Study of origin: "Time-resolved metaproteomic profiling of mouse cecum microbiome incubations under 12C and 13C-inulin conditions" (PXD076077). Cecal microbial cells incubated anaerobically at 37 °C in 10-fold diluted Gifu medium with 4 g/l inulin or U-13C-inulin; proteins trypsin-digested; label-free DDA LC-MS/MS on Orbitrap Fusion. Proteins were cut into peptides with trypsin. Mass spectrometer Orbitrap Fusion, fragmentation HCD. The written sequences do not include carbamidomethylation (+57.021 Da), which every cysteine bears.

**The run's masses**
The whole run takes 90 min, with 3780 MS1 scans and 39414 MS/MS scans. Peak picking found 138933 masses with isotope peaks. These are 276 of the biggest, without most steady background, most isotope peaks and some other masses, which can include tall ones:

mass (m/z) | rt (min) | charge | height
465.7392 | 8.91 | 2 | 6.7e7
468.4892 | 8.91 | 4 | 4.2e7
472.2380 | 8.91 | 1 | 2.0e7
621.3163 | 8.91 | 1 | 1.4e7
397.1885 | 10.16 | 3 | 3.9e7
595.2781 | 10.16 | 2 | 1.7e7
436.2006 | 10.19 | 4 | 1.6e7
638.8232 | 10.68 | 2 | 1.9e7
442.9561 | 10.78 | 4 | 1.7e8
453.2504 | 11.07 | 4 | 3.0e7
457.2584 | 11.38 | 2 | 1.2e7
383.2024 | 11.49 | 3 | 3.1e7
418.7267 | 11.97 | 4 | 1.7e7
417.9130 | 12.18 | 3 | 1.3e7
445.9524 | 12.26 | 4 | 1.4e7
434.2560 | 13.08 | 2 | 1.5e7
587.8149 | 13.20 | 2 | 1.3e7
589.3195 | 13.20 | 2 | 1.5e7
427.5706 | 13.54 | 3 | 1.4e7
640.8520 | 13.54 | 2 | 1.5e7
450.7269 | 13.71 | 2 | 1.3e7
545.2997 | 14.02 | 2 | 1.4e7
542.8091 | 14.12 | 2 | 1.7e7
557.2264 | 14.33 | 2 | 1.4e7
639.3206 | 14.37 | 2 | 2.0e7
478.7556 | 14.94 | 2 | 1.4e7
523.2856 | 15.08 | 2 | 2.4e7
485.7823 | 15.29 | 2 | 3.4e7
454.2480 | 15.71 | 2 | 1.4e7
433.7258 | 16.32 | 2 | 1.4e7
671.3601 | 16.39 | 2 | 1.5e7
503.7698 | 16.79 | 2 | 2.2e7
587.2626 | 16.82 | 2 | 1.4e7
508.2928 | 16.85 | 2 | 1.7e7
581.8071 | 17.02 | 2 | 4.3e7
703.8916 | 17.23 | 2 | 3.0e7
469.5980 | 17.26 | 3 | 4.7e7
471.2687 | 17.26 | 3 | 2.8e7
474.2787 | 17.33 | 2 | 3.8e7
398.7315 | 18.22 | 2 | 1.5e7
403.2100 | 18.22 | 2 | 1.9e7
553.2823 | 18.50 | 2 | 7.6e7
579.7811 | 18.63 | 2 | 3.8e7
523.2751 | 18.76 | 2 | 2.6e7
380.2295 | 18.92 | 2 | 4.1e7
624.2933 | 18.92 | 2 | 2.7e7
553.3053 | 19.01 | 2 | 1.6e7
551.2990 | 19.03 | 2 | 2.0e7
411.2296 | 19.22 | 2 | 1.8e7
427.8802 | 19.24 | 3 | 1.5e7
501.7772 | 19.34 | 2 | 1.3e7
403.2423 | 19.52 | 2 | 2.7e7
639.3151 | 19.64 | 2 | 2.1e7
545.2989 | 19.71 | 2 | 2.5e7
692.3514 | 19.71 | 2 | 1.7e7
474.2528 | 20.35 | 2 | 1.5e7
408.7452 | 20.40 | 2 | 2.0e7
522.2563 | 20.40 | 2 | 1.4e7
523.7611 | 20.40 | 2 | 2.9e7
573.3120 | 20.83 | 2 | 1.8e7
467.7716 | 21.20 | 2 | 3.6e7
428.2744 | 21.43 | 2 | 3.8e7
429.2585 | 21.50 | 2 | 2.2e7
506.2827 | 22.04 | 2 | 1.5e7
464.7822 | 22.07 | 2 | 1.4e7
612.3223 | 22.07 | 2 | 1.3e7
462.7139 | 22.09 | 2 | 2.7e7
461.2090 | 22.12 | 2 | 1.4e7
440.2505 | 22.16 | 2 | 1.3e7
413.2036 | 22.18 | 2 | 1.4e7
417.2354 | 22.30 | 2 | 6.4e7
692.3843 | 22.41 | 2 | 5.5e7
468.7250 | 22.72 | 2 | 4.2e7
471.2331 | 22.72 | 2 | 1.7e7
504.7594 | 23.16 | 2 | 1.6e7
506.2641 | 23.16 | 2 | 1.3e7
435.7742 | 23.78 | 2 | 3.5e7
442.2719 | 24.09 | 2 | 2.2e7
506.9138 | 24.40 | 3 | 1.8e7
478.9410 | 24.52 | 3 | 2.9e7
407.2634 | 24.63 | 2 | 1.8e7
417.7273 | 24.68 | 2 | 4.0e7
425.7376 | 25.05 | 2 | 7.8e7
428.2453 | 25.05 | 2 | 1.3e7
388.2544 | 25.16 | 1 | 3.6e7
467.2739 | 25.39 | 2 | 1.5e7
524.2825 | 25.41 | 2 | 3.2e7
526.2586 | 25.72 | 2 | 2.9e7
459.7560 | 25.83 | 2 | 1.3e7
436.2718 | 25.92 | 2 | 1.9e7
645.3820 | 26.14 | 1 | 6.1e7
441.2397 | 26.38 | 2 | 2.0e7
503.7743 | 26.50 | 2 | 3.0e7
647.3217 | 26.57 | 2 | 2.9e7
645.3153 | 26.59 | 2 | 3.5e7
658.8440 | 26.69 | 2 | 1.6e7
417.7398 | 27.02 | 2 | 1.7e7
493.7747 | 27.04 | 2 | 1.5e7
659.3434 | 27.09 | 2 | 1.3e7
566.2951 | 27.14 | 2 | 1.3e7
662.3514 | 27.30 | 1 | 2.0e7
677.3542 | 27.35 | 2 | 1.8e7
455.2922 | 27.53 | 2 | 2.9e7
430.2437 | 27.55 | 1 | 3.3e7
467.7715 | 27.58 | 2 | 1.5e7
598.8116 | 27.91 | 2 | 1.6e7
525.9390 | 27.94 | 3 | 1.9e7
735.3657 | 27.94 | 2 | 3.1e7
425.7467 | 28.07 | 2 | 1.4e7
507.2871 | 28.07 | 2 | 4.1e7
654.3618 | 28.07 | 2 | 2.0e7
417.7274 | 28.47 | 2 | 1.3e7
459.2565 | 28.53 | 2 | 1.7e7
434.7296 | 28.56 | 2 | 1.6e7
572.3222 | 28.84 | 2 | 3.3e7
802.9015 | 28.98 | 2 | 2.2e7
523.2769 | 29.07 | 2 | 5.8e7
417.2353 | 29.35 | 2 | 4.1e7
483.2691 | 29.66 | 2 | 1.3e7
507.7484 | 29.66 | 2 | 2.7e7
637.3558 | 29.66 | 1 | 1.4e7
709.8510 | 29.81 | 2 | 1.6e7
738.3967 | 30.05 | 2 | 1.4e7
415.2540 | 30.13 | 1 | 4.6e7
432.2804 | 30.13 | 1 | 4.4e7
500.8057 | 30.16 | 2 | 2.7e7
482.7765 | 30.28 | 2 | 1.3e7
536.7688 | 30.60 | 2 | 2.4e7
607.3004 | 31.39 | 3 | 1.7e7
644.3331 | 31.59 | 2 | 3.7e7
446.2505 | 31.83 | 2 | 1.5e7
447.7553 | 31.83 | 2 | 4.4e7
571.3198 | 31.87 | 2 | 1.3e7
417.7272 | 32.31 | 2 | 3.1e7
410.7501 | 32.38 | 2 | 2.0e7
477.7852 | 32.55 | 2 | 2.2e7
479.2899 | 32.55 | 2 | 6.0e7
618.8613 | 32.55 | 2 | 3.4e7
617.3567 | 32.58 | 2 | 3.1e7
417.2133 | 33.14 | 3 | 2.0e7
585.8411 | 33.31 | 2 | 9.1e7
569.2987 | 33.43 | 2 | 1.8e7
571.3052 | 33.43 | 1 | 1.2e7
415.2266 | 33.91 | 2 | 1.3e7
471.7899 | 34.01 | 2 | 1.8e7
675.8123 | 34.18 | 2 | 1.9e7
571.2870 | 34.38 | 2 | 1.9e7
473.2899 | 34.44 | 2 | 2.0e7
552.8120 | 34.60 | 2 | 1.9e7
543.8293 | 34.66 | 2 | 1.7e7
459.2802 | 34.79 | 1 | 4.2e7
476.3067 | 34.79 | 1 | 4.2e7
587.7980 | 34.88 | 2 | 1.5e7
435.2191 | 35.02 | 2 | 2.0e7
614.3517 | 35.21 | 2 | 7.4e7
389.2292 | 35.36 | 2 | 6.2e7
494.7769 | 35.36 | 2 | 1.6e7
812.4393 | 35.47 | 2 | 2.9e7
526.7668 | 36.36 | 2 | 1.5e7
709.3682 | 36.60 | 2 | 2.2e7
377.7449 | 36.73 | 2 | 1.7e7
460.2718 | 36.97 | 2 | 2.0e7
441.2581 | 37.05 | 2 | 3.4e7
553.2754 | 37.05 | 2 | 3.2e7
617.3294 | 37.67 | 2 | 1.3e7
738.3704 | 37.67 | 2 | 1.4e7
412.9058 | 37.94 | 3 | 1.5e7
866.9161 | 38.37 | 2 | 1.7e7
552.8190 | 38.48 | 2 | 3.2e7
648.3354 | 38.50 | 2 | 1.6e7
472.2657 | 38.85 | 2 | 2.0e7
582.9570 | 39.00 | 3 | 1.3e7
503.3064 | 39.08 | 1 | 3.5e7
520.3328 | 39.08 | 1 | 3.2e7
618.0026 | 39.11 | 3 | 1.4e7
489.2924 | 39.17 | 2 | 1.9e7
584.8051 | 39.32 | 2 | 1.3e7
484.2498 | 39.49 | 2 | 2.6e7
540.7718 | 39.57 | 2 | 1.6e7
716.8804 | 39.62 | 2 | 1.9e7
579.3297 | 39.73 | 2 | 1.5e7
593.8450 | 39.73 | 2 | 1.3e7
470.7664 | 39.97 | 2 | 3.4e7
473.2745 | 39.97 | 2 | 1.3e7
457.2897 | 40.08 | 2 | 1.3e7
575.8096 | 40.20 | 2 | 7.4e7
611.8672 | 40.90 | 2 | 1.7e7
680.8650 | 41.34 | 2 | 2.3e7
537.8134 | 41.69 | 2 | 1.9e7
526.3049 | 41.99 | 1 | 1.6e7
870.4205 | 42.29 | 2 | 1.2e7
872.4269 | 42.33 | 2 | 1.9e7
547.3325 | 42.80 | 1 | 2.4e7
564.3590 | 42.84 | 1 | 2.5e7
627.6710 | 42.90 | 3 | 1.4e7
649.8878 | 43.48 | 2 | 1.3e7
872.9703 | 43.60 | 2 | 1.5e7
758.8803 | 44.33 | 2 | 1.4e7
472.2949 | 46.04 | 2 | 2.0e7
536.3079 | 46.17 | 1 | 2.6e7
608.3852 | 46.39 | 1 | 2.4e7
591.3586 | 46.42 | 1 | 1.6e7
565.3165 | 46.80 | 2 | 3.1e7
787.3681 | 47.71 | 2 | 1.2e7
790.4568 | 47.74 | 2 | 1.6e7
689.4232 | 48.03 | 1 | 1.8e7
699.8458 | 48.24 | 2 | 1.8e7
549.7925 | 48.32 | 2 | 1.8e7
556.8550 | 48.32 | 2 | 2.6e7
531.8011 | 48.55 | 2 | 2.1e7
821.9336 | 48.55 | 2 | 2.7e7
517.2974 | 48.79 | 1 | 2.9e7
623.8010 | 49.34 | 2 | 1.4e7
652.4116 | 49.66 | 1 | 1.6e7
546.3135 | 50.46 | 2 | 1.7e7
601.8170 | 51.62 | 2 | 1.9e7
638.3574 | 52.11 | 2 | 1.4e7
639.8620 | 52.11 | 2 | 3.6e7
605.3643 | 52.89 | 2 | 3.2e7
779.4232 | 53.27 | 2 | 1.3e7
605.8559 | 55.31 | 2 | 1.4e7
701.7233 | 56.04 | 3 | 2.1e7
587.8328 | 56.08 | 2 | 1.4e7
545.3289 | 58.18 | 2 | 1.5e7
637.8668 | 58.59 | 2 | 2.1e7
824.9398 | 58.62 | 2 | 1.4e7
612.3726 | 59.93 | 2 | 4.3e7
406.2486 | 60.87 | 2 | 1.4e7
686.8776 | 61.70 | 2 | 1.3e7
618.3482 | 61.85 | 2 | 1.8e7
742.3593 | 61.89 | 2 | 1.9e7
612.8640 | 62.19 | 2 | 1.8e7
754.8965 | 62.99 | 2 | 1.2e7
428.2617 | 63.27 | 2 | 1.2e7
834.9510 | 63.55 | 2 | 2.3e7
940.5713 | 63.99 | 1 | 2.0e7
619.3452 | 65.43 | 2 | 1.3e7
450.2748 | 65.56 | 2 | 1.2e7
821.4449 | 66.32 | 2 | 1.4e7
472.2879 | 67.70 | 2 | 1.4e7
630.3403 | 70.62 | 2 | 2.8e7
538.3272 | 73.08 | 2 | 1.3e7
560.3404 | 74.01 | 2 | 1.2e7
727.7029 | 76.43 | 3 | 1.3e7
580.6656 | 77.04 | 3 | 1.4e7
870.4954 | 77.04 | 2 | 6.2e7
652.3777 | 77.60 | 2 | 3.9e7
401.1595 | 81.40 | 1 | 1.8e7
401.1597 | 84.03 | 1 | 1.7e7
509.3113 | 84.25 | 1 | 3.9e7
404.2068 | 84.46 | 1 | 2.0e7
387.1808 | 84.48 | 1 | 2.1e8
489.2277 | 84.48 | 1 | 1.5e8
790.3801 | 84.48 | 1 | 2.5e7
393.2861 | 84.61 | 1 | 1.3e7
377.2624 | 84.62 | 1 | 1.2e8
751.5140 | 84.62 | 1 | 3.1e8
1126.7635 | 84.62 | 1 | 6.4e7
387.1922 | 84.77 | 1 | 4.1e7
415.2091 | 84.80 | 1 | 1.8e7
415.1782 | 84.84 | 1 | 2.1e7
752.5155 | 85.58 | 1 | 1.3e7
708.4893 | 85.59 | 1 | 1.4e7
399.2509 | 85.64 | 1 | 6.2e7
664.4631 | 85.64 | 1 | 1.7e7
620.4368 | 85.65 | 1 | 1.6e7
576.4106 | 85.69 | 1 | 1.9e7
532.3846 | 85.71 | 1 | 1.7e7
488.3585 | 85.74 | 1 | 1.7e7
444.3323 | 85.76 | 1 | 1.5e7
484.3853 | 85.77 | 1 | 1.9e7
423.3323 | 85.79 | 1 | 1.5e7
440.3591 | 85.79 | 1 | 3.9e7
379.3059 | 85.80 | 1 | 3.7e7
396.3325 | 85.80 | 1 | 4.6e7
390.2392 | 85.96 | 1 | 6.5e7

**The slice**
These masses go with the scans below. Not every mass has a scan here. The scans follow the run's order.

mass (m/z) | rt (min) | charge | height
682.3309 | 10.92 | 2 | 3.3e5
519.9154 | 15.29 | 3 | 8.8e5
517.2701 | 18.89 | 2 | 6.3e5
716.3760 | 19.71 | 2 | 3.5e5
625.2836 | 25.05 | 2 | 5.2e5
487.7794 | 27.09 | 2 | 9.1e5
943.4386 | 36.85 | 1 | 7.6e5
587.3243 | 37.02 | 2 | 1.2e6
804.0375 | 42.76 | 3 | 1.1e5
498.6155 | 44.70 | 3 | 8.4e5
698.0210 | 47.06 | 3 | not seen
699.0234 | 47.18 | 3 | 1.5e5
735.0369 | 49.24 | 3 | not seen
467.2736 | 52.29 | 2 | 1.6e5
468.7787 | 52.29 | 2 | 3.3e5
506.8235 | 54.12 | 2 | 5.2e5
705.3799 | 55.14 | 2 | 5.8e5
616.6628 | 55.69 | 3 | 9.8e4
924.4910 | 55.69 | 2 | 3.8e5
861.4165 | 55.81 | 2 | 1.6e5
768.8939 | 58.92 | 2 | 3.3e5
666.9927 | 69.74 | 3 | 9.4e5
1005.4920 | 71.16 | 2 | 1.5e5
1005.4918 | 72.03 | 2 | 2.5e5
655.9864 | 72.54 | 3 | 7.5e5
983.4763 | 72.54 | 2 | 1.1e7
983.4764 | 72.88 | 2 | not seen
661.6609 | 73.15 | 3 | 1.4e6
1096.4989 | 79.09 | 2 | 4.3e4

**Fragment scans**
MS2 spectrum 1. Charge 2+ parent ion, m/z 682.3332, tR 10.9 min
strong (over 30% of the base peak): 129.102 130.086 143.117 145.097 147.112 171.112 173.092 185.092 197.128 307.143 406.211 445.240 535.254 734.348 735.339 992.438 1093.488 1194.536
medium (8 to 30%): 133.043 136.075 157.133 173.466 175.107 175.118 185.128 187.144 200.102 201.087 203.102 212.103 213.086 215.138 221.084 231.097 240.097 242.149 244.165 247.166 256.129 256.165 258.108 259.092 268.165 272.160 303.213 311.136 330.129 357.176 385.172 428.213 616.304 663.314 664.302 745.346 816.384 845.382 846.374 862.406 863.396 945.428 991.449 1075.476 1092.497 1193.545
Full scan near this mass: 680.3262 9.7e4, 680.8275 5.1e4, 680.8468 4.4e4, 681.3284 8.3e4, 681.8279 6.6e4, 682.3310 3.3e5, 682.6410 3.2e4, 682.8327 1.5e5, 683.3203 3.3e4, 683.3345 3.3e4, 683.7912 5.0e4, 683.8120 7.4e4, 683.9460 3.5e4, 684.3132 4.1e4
Possible peptides:
1. VATTEQAQEVCK [high, 90%]
Ions assigned:
* 129.10 = y1-H2O
* 130.09 = y1-NH3
* 133.04 = immonium C(cam)
* 143.12 = a2
* 147.11 = y1
* 171.11 = b2
* 244.17 = a3
* 272.16 = b3
* 307.14 = y2
* 357.18 = int(QEV)
* 406.21 = y3
* 428.21 = int(AQEV)
* 535.25 = y4
* 663.31 = y5
* 734.35 = y6
* 845.38 = y7-NH3
* 862.41 = y7
* 991.45 = y8
* 1075.48 = y9-NH3
* 1092.50 = y9
* 1193.55 = y10

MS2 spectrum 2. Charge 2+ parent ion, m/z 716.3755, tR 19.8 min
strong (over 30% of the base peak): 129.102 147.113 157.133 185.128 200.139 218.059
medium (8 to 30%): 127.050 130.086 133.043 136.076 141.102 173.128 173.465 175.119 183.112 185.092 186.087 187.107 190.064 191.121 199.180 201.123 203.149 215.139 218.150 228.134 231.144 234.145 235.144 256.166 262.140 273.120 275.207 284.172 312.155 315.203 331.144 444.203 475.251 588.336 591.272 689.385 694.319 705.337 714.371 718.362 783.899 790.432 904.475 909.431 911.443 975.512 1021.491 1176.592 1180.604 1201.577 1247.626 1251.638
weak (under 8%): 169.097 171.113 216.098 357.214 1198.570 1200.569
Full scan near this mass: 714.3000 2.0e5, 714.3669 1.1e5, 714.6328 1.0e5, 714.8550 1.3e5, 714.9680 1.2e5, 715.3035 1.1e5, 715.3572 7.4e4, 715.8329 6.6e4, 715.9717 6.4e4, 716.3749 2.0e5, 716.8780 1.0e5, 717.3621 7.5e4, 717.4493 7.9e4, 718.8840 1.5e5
Possible peptides:
1. AIASNANTTINVDK [very high, 99%]
Ions assigned:
* 129.10 = y1-H2O
* 130.09 = y1-NH3
* 147.11 = y1
* 157.13 = a2
* 185.13 = b2
* 256.17 = b3
* 262.14 = y2
* 273.12 = int(ASN)
* 475.25 = y4
* 588.34 = y5
* 689.39 = y6
* 790.43 = y7
* 904.48 = y8
* 975.51 = y9
* 1176.59 = y11
* 1247.63 = y12

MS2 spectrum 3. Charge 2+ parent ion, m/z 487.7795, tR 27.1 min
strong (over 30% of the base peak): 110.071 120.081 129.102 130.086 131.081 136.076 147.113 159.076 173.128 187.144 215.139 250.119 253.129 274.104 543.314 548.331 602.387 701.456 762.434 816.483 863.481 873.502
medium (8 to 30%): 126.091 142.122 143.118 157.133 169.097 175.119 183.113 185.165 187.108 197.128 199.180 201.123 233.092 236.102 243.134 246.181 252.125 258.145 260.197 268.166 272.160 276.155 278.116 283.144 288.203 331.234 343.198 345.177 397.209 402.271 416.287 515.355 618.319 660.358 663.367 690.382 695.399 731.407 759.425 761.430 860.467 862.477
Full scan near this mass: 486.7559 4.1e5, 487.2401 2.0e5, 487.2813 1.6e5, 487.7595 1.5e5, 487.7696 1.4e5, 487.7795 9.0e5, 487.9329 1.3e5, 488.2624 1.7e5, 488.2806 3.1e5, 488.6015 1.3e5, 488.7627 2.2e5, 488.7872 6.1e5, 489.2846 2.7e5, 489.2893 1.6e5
Possible peptides:
1. TGDVSLAAIK [very high, 99%]
Ions assigned:
* 129.10 = y1-H2O
* 130.09 = y1-NH3
* 131.08 = a2
* 147.11 = y1
* 159.08 = b2
* 260.20 = y2
* 272.16 = int(SLA)
* 274.10 = b3
* 331.23 = y3
* 343.20 = int(SLAA)
* 402.27 = y4
* 515.36 = y5
* 602.39 = y6
* 701.46 = y7
* 816.48 = y8
* 873.50 = y9

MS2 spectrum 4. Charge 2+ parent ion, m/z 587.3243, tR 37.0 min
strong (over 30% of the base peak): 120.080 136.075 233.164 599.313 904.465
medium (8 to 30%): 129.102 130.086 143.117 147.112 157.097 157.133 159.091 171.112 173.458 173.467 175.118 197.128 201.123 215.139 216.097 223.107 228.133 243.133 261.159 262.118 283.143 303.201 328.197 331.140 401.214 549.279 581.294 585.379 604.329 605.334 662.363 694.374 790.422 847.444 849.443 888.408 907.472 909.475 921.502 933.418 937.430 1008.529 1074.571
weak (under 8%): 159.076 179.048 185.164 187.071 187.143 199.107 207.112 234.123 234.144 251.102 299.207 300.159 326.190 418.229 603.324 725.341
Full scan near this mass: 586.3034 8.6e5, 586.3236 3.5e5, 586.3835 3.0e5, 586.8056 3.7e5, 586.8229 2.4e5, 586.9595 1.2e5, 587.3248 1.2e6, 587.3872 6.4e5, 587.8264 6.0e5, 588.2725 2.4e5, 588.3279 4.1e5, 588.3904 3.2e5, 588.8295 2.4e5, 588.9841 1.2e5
Possible peptides:
1. VGIGGGAICITR [very high, 99%]
Ions assigned:
* 129.10 = a2
* 157.10 = b2
* 175.12 = y1
* 549.28 = y4
* 662.36 = y5
* 790.42 = y7
* 847.44 = y8
* 904.47 = y9
* 1074.57 = y11

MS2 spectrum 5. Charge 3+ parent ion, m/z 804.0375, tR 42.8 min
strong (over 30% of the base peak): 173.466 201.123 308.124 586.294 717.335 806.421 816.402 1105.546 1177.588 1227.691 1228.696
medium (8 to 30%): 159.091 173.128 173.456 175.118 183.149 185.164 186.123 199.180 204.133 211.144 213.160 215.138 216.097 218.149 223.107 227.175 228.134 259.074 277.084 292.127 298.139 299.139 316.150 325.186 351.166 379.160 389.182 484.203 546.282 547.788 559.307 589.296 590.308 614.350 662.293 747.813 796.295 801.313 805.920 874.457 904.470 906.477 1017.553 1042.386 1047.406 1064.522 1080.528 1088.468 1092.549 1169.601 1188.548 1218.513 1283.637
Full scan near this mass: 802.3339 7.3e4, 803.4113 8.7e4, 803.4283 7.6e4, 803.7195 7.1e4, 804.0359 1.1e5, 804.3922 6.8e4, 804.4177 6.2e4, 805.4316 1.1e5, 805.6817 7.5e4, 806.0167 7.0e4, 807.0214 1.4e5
Possible peptides:
1. NTEETQEKEEFEVVMPEANR isolated at M+1 [high, 90%]
Ions assigned:
* 175.12 = y1
* 216.10 = b2
* 586.29 = y5
* 717.34 = y6
* 747.81 = b12++
* 816.40 = y7
* 1218.51 = b10

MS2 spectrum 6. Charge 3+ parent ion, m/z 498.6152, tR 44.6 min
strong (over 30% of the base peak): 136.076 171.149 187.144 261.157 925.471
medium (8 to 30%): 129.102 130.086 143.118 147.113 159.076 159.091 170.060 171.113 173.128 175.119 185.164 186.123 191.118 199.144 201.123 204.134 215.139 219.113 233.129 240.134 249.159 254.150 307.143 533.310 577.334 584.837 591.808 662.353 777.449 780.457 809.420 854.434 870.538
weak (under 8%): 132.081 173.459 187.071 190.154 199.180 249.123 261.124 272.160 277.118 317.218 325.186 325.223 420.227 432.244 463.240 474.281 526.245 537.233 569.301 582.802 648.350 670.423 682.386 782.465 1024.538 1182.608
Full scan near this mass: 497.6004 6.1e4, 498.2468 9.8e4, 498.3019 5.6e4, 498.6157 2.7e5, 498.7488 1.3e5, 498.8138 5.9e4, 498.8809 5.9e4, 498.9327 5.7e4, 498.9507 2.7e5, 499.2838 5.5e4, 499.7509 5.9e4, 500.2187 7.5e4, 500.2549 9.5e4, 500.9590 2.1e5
Possible peptides:
1. VIVGTVAGDLHDIGK [high, 85%]
2. VVIGTVAGDLHDIGK [very low, 15%]
Two adjacent residues could be the other way round.
Ions assigned, taking the likeliest candidate:
* 129.10 = y1-H2O
* 130.09 = y1-NH3
* 147.11 = y1
* 185.16 = a2
* 186.12 = y2-H2O
* 204.13 = y2
* 317.22 = y3
* 432.24 = y4
* 463.24 = y9++
* 569.30 = y5
* 582.80 = y12-H2O++
* 591.81 = y12++
* 682.39 = y6
* 854.43 = y8
* 925.47 = y9
* 1024.54 = y10
* 1182.61 = y12

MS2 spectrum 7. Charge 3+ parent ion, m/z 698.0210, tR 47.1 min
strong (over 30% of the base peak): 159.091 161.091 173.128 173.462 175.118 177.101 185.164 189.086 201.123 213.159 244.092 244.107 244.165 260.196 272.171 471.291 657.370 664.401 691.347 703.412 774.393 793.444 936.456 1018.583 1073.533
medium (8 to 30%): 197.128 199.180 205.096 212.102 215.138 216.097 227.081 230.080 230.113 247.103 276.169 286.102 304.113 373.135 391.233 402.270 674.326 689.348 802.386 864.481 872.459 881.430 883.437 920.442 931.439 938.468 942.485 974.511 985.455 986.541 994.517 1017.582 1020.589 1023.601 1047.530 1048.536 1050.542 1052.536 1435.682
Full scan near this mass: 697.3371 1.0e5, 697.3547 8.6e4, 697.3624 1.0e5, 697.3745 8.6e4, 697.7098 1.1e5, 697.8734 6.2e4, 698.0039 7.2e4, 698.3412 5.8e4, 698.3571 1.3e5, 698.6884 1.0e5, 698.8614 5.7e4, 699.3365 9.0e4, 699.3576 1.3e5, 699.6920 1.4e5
Possible peptides:
1. SNKFDVTQVSNSQWPNIK [high, 90%]
Ions assigned:
* 159.09 = immonium W
* 260.20 = y2
* 471.29 = y4
* 657.37 = y5
* 872.46 = y7
* 920.44 = b8
* 1073.53 = y9
* 1435.68 = b13

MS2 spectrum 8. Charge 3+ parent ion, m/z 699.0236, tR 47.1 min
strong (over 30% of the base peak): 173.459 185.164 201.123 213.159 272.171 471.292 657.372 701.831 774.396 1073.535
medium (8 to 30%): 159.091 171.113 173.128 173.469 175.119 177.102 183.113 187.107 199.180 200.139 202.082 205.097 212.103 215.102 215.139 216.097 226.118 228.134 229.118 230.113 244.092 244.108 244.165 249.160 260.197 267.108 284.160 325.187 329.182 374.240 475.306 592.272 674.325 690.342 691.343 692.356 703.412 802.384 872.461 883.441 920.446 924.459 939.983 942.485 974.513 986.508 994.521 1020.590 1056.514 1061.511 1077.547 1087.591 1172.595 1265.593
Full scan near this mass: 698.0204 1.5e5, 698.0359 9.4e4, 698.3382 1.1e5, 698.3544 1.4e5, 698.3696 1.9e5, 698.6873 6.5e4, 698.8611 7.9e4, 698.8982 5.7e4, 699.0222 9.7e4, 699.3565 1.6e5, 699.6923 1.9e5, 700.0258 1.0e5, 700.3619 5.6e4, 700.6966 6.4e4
Possible peptides:
1. SNKFDVTQVSNSQWPNIK isolated at M+3 [very high, 99%]
Ions assigned:
* 159.09 = immonium W
* 202.08 = b2
* 260.20 = y2
* 325.19 = int(PNI)
* 329.18 = int(VTQ)
* 374.24 = y3
* 471.29 = y4
* 592.27 = b5
* 657.37 = y5
* 691.34 = b6
* 802.38 = b14-H2O++
* 872.46 = y7
* 920.45 = b8
* 986.51 = y8
* 1056.51 = y9-NH3
* 1073.54 = y9
* 1172.60 = y10

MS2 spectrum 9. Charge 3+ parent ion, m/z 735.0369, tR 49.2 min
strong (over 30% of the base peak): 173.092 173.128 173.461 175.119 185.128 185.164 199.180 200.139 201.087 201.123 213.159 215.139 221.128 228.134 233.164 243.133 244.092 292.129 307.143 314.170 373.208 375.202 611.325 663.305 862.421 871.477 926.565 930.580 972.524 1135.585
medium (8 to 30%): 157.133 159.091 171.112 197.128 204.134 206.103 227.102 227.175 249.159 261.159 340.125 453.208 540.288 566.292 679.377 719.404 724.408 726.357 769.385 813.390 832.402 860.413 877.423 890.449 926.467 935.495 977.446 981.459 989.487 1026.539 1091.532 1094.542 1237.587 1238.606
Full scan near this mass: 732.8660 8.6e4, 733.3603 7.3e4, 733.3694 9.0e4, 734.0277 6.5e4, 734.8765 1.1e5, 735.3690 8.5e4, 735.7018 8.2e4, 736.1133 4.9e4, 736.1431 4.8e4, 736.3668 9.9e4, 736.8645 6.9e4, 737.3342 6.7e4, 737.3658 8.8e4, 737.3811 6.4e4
Possible peptides:
1. SDHILIGGGM[+15.9949]AYTFLAAQGHK [very high, 99%]
Ions assigned:
* 340.13 = b3
* 453.21 = b4
* 540.29 = y5
* 566.29 = b5
* 611.33 = y6
* 679.38 = b6
* 724.41 = y7
* 832.40 = b16++
* 871.48 = y8
* 972.52 = y9
* 1135.59 = y10

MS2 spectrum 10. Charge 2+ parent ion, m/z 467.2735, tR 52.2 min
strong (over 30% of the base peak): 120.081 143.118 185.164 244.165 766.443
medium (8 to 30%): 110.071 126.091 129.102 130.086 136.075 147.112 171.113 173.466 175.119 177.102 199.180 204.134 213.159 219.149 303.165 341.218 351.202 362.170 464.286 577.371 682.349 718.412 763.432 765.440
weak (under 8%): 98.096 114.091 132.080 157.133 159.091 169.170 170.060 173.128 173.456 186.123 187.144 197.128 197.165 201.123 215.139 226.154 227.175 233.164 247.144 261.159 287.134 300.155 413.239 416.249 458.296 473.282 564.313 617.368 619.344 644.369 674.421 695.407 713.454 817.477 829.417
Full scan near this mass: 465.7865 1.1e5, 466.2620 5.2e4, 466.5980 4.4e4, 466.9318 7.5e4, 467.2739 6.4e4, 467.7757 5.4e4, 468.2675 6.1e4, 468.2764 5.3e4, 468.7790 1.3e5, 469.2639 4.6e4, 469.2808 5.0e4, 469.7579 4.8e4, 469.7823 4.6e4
Possible peptides:
1. AVADLLFGK [high, 95%]
Ions assigned:
* 120.08 = immonium F
* 129.10 = y1-H2O
* 130.09 = y1-NH3
* 143.12 = a2
* 147.11 = y1
* 171.11 = b2
* 186.12 = y2-H2O
* 204.13 = y2
* 300.16 = int(ADL)
* 351.20 = y3
* 413.24 = int(ADLL)
* 464.29 = y4
* 577.37 = y5
* 763.43 = y7

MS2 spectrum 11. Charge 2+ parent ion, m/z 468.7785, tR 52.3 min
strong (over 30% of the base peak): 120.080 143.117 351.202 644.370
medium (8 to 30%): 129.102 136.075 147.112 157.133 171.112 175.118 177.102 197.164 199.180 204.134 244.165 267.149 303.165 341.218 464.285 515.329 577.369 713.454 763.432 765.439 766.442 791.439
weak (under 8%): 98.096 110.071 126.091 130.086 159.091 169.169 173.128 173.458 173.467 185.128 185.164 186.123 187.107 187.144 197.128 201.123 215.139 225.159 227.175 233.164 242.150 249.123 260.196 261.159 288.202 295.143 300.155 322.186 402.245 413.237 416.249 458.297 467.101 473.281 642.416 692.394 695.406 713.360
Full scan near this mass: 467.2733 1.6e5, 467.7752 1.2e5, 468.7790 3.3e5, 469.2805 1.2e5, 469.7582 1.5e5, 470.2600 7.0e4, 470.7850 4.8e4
Possible peptides:
1. AVADLLFGK isolated at M+3 [very high, 99%]
Ions assigned:
* 120.08 = immonium F
* 129.10 = y1-H2O
* 130.09 = y1-NH3
* 143.12 = a2
* 147.11 = y1
* 171.11 = b2
* 186.12 = y2-H2O
* 187.11 = y2-NH3
* 199.18 = int(LL-CO)
* 204.13 = y2
* 227.18 = int(LL)
* 233.16 = int(LF-CO)
* 242.15 = b3
* 261.16 = int(LF)
* 300.16 = int(ADL)
* 351.20 = y3
* 413.24 = int(ADLL)
* 464.29 = y4
* 577.37 = y5
* 692.39 = y6
* 763.43 = y7

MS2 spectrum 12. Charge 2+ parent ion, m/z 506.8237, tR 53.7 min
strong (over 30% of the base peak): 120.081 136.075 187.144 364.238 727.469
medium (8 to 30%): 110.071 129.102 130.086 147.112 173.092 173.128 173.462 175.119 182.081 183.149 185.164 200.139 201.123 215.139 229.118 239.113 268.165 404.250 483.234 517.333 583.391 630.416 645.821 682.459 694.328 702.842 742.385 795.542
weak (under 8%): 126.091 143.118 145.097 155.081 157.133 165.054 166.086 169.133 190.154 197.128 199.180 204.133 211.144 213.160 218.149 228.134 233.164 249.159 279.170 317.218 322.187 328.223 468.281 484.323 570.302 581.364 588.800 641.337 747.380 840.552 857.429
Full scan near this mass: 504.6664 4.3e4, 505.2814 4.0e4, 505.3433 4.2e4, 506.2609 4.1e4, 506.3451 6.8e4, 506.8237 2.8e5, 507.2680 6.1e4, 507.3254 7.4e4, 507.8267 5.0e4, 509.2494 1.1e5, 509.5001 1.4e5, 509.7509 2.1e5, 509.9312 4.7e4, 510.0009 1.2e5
Possible peptides:
1. ATIPILSGIK [very high, 99%]
Ions assigned:
* 129.10 = y1-H2O
* 130.09 = y1-NH3
* 145.10 = a2
* 147.11 = y1
* 155.08 = b2-H2O
* 173.09 = b2
* 268.17 = b3-H2O
* 317.22 = y3
* 364.24 = y7++
* 404.25 = y4
* 468.28 = int(PILSG)
* 517.33 = y5
* 581.36 = int(PILSGI)
* 630.42 = y6
* 727.47 = y7
* 840.55 = y8

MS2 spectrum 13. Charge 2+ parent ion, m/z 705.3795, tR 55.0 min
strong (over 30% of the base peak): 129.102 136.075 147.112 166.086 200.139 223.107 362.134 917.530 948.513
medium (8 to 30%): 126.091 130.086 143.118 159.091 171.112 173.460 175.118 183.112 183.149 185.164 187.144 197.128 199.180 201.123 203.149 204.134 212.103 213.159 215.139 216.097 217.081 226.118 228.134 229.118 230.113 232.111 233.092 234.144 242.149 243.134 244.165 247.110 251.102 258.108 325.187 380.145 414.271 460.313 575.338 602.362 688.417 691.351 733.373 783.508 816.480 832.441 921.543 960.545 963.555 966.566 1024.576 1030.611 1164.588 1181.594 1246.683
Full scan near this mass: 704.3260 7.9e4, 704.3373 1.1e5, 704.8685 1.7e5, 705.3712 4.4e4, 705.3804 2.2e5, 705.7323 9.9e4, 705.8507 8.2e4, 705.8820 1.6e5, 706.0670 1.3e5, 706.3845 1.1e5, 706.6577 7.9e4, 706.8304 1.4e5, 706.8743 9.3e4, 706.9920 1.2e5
Possible peptides:
1. YSELTQLDLISK [very high, 99%]
Ions assigned:
* 129.10 = y1-H2O
* 130.09 = y1-NH3
* 136.08 = immonium Y
* 147.11 = y1
* 223.11 = a2
* 233.09 = b2-H2O
* 234.14 = y2
* 251.10 = b2
* 362.13 = b3-H2O
* 380.15 = b3
* 460.31 = y4
* 575.34 = y5
* 688.42 = y6
* 816.48 = y7
* 917.53 = y8
* 1030.61 = y9
* 1246.68 = y11

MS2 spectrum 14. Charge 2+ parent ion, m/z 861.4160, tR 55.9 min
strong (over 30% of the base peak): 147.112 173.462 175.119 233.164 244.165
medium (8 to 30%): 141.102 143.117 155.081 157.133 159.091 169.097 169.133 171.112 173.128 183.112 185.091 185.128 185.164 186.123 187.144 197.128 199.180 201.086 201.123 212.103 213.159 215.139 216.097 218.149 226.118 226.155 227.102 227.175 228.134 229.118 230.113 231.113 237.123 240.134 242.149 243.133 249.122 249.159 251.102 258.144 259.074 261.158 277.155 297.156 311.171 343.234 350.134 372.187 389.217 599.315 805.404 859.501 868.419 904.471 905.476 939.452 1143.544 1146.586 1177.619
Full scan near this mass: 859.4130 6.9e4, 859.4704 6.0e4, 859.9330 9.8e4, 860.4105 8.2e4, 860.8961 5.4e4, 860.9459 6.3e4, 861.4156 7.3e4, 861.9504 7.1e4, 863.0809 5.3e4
Possible peptides: unknown

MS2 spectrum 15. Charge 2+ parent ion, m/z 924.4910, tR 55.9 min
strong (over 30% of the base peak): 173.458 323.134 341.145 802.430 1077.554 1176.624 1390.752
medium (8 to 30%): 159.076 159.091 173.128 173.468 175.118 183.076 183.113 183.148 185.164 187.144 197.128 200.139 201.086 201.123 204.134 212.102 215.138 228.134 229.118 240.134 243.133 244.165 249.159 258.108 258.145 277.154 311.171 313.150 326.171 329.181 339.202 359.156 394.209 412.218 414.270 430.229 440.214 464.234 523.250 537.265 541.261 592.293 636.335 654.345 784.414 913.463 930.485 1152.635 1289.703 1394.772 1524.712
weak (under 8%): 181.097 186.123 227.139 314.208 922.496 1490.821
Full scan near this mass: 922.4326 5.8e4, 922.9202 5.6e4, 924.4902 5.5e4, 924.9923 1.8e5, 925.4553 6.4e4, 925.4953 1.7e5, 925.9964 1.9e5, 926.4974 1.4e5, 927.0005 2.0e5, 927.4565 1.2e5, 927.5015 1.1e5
Possible peptides:
1. EAGTVTIVFQPIGASTEK [very high, 99%]
Ions assigned:
* 159.08 = int(GT)
* 173.13 = int(TV-CO)
* 183.08 = b2-H2O
* 183.11 = int(TV-H2O)
* 187.14 = int(TI-CO)
* 197.13 = int(TI-H2O)
* 201.09 = b2
* 201.12 = int(TV)
* 215.14 = int(TI)
* 258.11 = b3
* 258.15 = y2-H2O
* 314.21 = int(VTI)
* 329.18 = int(AGTV)
* 339.20 = int(QPI)
* 341.15 = b4-H2O
* 359.16 = b4
* 440.21 = b5-H2O
* 464.23 = y4
* 541.26 = b6-H2O
* 592.29 = y6
* 654.35 = b7-H2O
* 784.41 = y8-H2O
* 802.43 = y8
* 913.46 = y9-NH3
* 930.49 = y9
* 1077.55 = y10
* 1176.62 = y11
* 1289.70 = y12
* 1390.75 = y13

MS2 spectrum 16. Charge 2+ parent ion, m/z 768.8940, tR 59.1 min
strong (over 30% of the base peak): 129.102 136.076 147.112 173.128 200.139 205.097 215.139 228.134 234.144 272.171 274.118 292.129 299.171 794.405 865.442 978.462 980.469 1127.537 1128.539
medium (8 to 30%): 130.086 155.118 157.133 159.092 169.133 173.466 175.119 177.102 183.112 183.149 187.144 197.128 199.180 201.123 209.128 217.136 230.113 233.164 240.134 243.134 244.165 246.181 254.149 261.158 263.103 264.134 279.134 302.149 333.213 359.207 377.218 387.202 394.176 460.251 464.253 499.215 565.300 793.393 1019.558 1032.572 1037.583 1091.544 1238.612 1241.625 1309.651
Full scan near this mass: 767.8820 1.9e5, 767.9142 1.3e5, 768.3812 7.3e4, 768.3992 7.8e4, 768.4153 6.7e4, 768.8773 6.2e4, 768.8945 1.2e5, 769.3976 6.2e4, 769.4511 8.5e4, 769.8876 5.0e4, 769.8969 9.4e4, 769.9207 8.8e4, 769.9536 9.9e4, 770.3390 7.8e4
Possible peptides:
1. NLAFIGNFAESPTR [high, 90%]
Ions assigned:
* 175.12 = y1
* 200.14 = a2
* 228.13 = b2
* 299.17 = b3
* 460.25 = y4
* 978.46 = y9
* 1091.54 = y10
* 1238.61 = y11
* 1309.65 = y12

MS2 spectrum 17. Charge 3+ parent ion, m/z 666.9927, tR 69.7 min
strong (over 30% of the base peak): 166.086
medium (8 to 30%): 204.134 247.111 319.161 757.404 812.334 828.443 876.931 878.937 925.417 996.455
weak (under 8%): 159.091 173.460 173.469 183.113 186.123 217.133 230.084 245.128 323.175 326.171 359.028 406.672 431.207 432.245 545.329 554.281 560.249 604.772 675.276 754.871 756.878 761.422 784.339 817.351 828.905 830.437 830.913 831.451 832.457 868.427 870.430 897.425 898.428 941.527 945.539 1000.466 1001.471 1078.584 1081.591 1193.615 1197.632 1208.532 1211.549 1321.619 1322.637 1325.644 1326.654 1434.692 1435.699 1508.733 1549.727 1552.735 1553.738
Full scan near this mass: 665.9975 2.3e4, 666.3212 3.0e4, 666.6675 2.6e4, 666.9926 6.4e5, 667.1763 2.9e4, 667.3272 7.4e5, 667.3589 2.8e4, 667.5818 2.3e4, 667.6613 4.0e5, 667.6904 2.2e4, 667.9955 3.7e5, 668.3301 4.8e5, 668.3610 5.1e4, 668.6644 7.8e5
Possible peptides:
1. VM[+15.9949]PFWEDHIAPDLLDGK [very high, 99%]
Ions assigned:
* 159.09 = immonium W
* 183.11 = b2-CH4SO
* 186.12 = y2-H2O
* 204.13 = y2
* 247.11 = b2
* 319.16 = y3
* 326.17 = int(PDL)
* 431.21 = int(PFW)
* 432.25 = y4
* 545.33 = y5
* 554.28 = int(PDLLD)
* 560.25 = int(PFWE)
* 675.28 = int(PFWED)
* 754.87 = y13++
* 757.40 = y7
* 812.33 = int(PFWEDH)
* 828.44 = y8
* 868.43 = y15-NH3++
* 876.93 = y15++
* 898.43 = b15++
* 941.53 = y9
* 1078.58 = y10
* 1193.62 = y11
* 1508.73 = y13

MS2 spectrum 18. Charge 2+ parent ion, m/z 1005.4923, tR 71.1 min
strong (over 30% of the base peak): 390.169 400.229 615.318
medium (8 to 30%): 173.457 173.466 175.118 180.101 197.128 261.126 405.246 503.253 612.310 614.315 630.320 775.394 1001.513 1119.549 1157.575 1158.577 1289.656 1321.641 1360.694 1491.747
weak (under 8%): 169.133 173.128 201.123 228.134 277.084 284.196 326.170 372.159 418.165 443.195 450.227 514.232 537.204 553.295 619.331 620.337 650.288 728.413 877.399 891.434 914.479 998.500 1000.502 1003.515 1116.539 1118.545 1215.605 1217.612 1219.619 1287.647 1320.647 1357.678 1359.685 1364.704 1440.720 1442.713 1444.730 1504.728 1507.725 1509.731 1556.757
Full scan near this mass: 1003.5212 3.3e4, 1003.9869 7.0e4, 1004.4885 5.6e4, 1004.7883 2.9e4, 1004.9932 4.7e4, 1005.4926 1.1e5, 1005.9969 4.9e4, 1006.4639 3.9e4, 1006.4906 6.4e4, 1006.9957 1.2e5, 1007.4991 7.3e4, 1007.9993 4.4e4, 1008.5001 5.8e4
Possible peptides:
1. M[+15.9949]LEPYAAVPDWQQFAPK isolated at M+3 [low, 45%]
2. anything else [low, 55%]
Ions assigned:
* 197.13 = b2-CH4SO
* 261.13 = b2
* 326.17 = b3-CH4SO
* 372.16 = b3-H2O
* 390.17 = b3
* 650.29 = b5
* 891.43 = b8
* 1116.54 = y9
* 1215.61 = y10
* 1357.68 = y12

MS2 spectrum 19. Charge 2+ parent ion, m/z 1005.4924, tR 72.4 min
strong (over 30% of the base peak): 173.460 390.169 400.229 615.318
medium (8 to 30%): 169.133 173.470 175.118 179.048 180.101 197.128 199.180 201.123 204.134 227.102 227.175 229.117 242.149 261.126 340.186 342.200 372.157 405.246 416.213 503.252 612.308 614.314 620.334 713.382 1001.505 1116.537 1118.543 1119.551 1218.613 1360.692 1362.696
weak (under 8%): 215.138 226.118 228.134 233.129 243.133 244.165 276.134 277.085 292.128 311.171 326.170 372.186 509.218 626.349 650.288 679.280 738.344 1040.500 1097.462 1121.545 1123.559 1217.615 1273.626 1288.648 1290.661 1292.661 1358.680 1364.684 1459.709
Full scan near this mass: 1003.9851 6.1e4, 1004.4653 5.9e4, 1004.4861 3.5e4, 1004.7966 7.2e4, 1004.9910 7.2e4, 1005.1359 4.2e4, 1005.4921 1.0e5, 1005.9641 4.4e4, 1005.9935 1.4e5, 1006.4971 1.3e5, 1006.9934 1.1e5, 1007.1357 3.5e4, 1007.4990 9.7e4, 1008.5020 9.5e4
Possible peptides:
1. M[+15.9949]LEPYAAVPDWQQFAPK isolated at M+3 [very low, 25%]
2. EITNCVRQAMRSGSLER isolated at M+3 [very low, 10%]
3. anything else [moderate, 65%]
More than one sequence is compatible with the scan.
Ions assigned, taking the likeliest candidate:
* 197.13 = b2-CH4SO
* 233.13 = a2
* 244.17 = y2
* 261.13 = b2
* 326.17 = b3-CH4SO
* 372.16 = b3-H2O
* 390.17 = b3
* 650.29 = b5
* 1116.54 = y9

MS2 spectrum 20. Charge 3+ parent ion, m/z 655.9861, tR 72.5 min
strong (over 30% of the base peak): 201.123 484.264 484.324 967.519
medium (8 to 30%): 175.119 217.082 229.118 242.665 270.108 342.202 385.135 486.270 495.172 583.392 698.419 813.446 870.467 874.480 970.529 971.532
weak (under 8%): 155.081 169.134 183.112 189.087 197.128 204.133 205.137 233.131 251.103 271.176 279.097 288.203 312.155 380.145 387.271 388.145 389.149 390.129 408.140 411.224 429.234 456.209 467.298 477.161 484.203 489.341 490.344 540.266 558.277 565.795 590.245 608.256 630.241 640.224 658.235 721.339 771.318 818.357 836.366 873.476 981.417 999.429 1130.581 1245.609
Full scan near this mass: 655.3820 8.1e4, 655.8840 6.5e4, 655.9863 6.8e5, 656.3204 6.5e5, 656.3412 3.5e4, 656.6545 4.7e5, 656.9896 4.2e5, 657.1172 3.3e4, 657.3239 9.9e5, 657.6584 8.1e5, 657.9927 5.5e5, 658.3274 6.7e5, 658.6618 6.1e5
Possible peptides:
1. DLLSEYDYPGDDVPVIR [very high, 99%]
Ions assigned:
* 155.08 = int(PG)
* 169.13 = int(VP-CO)
* 175.12 = y1
* 189.09 = int(SE-CO)
* 197.13 = int(VP)
* 201.12 = a2
* 217.08 = int(SE)
* 229.12 = b2
* 242.67 = y4++
* 251.10 = int(YD-CO)
* 270.11 = int(PGD)
* 271.18 = y2-NH3
* 279.10 = int(YD)
* 288.20 = y2
* 312.16 = int(DVP)
* 342.20 = b3
* 380.15 = int(SEY)
* 385.14 = int(PGDD)
* 387.27 = y3
* 390.13 = int(EYD-H2O)
* 408.14 = int(EYD)
* 411.22 = b4-H2O
* 429.23 = b4
* 467.30 = y4-NH3
* 484.20 = int(PGDDV)
* 484.26 = y9++
* 484.32 = y4
* 495.17 = int(SEYD)
* 540.27 = b5-H2O
* 558.28 = b5
* 565.80 = y10++
* 583.39 = y5
* 698.42 = y6
* 721.34 = b6
* 813.45 = y7
* 818.36 = b7-H2O
* 836.37 = b7
* 870.47 = y8
* 967.52 = y9
* 981.42 = b8-H2O
* 999.43 = b8
* 1130.58 = y10
* 1245.61 = y11

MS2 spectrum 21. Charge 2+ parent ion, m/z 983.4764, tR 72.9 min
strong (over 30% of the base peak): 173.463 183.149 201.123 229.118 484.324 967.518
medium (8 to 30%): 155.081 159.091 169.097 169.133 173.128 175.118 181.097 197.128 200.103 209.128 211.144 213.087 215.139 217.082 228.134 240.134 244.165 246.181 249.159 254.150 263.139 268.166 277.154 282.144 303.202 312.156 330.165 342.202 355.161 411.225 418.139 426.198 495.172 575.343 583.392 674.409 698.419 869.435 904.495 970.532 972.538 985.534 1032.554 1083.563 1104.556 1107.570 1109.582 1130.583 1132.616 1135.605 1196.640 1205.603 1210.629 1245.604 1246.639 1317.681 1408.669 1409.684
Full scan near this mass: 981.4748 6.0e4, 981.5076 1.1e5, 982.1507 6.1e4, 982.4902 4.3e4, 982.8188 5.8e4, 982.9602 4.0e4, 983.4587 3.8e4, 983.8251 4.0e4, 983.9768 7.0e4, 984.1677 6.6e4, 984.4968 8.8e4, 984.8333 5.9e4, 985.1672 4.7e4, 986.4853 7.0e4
The same neutral mass as scan 20, in a different charge state and at about the same time. The peaks in common include that scan's b3, y1, y4, y5, y6, y9, y10 and y11.
Possible peptides:
1. DLLSEYDYPGDDVPVIR [very high, 99%]
Ions assigned:
* 175.12 = y1
* 201.12 = a2
* 229.12 = b2
* 312.16 = int(DVP)
* 330.17 = int(LSE)
* 342.20 = b3
* 411.23 = b4-H2O
* 484.32 = y4
* 495.17 = int(SEYD)
* 583.39 = y5
* 698.42 = y6
* 967.52 = y9
* 1130.58 = y10
* 1245.60 = y11
* 1408.67 = y12
* 1409.68 = y12 iso1

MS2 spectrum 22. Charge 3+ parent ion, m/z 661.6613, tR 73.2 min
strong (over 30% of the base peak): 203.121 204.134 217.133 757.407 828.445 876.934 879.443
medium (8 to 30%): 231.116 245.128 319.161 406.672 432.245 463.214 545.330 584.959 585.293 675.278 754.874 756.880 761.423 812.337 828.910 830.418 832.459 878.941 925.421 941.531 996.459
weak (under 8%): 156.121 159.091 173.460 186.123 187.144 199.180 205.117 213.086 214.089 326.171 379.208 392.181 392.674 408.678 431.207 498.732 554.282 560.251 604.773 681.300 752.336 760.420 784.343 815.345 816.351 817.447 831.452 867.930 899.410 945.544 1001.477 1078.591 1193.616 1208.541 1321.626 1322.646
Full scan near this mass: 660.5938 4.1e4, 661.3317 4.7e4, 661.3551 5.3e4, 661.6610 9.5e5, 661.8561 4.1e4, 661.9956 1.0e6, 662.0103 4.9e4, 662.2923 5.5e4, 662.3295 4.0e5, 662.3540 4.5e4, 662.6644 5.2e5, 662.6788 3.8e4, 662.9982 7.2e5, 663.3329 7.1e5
Relative to scan 17, this peptide measures about 15.99 Da lighter. The peaks in common include that scan's y5, y7, y8, y9, y10, y11, y13++ and y15++. Shifted by that mass: that scan's b2 to 231.12.
Possible peptides:
1. VMPFWEDHIAPDLLDGK [very high, 99%]
Ions assigned:
* 159.09 = immonium W
* 186.12 = y2-H2O
* 203.12 = a2
* 204.13 = y2
* 213.09 = int(PD)
* 217.13 = int(PF-CO)
* 231.12 = b2
* 245.13 = int(PF)
* 319.16 = y3
* 326.17 = int(PDL)
* 379.21 = y7++
* 431.21 = int(PFW)
* 432.25 = y4
* 545.33 = y5
* 554.28 = int(PDLLD)
* 560.25 = int(PFWE)
* 584.96 = y15+++
* 585.29 = y15+++ iso1
* 675.28 = int(PFWED)
* 754.87 = y13++
* 757.41 = y7
* 812.34 = int(PFWEDH)
* 828.45 = y8
* 867.93 = y15-H2O++
* 876.93 = y15++
* 941.53 = y9
* 1078.59 = y10
* 1193.62 = y11

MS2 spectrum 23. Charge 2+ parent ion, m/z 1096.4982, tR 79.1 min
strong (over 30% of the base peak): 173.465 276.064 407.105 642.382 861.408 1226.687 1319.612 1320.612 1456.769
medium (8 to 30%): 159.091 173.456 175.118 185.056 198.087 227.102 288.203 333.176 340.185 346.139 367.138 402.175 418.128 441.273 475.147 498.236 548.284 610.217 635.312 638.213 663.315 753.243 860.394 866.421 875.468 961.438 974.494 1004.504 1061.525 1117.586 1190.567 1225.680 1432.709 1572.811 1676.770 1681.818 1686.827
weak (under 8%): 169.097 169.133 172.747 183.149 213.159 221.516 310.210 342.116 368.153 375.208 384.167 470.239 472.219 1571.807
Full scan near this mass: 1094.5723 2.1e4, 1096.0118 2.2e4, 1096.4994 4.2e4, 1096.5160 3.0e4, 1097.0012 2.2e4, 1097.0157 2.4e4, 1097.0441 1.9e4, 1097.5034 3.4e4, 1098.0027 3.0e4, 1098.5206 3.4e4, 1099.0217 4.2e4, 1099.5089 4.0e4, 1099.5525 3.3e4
Possible peptides: unknown

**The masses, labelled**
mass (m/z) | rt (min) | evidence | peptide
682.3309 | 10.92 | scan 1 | VATTEQAQEVCK
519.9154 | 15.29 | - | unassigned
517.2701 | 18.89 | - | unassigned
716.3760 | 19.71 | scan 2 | AIASNANTTINVDK
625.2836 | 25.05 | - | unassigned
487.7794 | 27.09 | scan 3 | TGDVSLAAIK
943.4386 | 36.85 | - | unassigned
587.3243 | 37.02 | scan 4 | VGIGGGAICITR
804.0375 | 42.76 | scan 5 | NTEETQEKEEFEVVMPEANR isolated at M+1
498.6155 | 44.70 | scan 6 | VIVGTVAGDLHDIGK
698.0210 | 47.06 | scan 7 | SNKFDVTQVSNSQWPNIK
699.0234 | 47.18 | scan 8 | SNKFDVTQVSNSQWPNIK isolated at M+3
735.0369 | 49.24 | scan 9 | SDHILIGGGM[+15.9949]AYTFLAAQGHK
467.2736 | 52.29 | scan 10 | AVADLLFGK
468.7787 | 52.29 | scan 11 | AVADLLFGK isolated at M+3
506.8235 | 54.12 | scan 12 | ATIPILSGIK
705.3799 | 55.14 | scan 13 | YSELTQLDLISK
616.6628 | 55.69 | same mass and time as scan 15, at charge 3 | EAGTVTIVFQPIGASTEK
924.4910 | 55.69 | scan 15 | EAGTVTIVFQPIGASTEK
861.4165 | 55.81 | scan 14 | unassigned
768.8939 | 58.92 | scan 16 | NLAFIGNFAESPTR
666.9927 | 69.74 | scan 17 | VM[+15.9949]PFWEDHIAPDLLDGK
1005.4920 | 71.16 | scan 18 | M[+15.9949]LEPYAAVPDWQQFAPK isolated at M+3 (only a guess)
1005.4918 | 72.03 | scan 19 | M[+15.9949]LEPYAAVPDWQQFAPK isolated at M+3 (only a guess)
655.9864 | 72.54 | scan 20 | DLLSEYDYPGDDVPVIR
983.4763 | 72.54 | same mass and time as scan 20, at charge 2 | DLLSEYDYPGDDVPVIR
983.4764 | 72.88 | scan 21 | DLLSEYDYPGDDVPVIR
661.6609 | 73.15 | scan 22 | VMPFWEDHIAPDLLDGK
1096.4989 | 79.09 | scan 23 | unassigned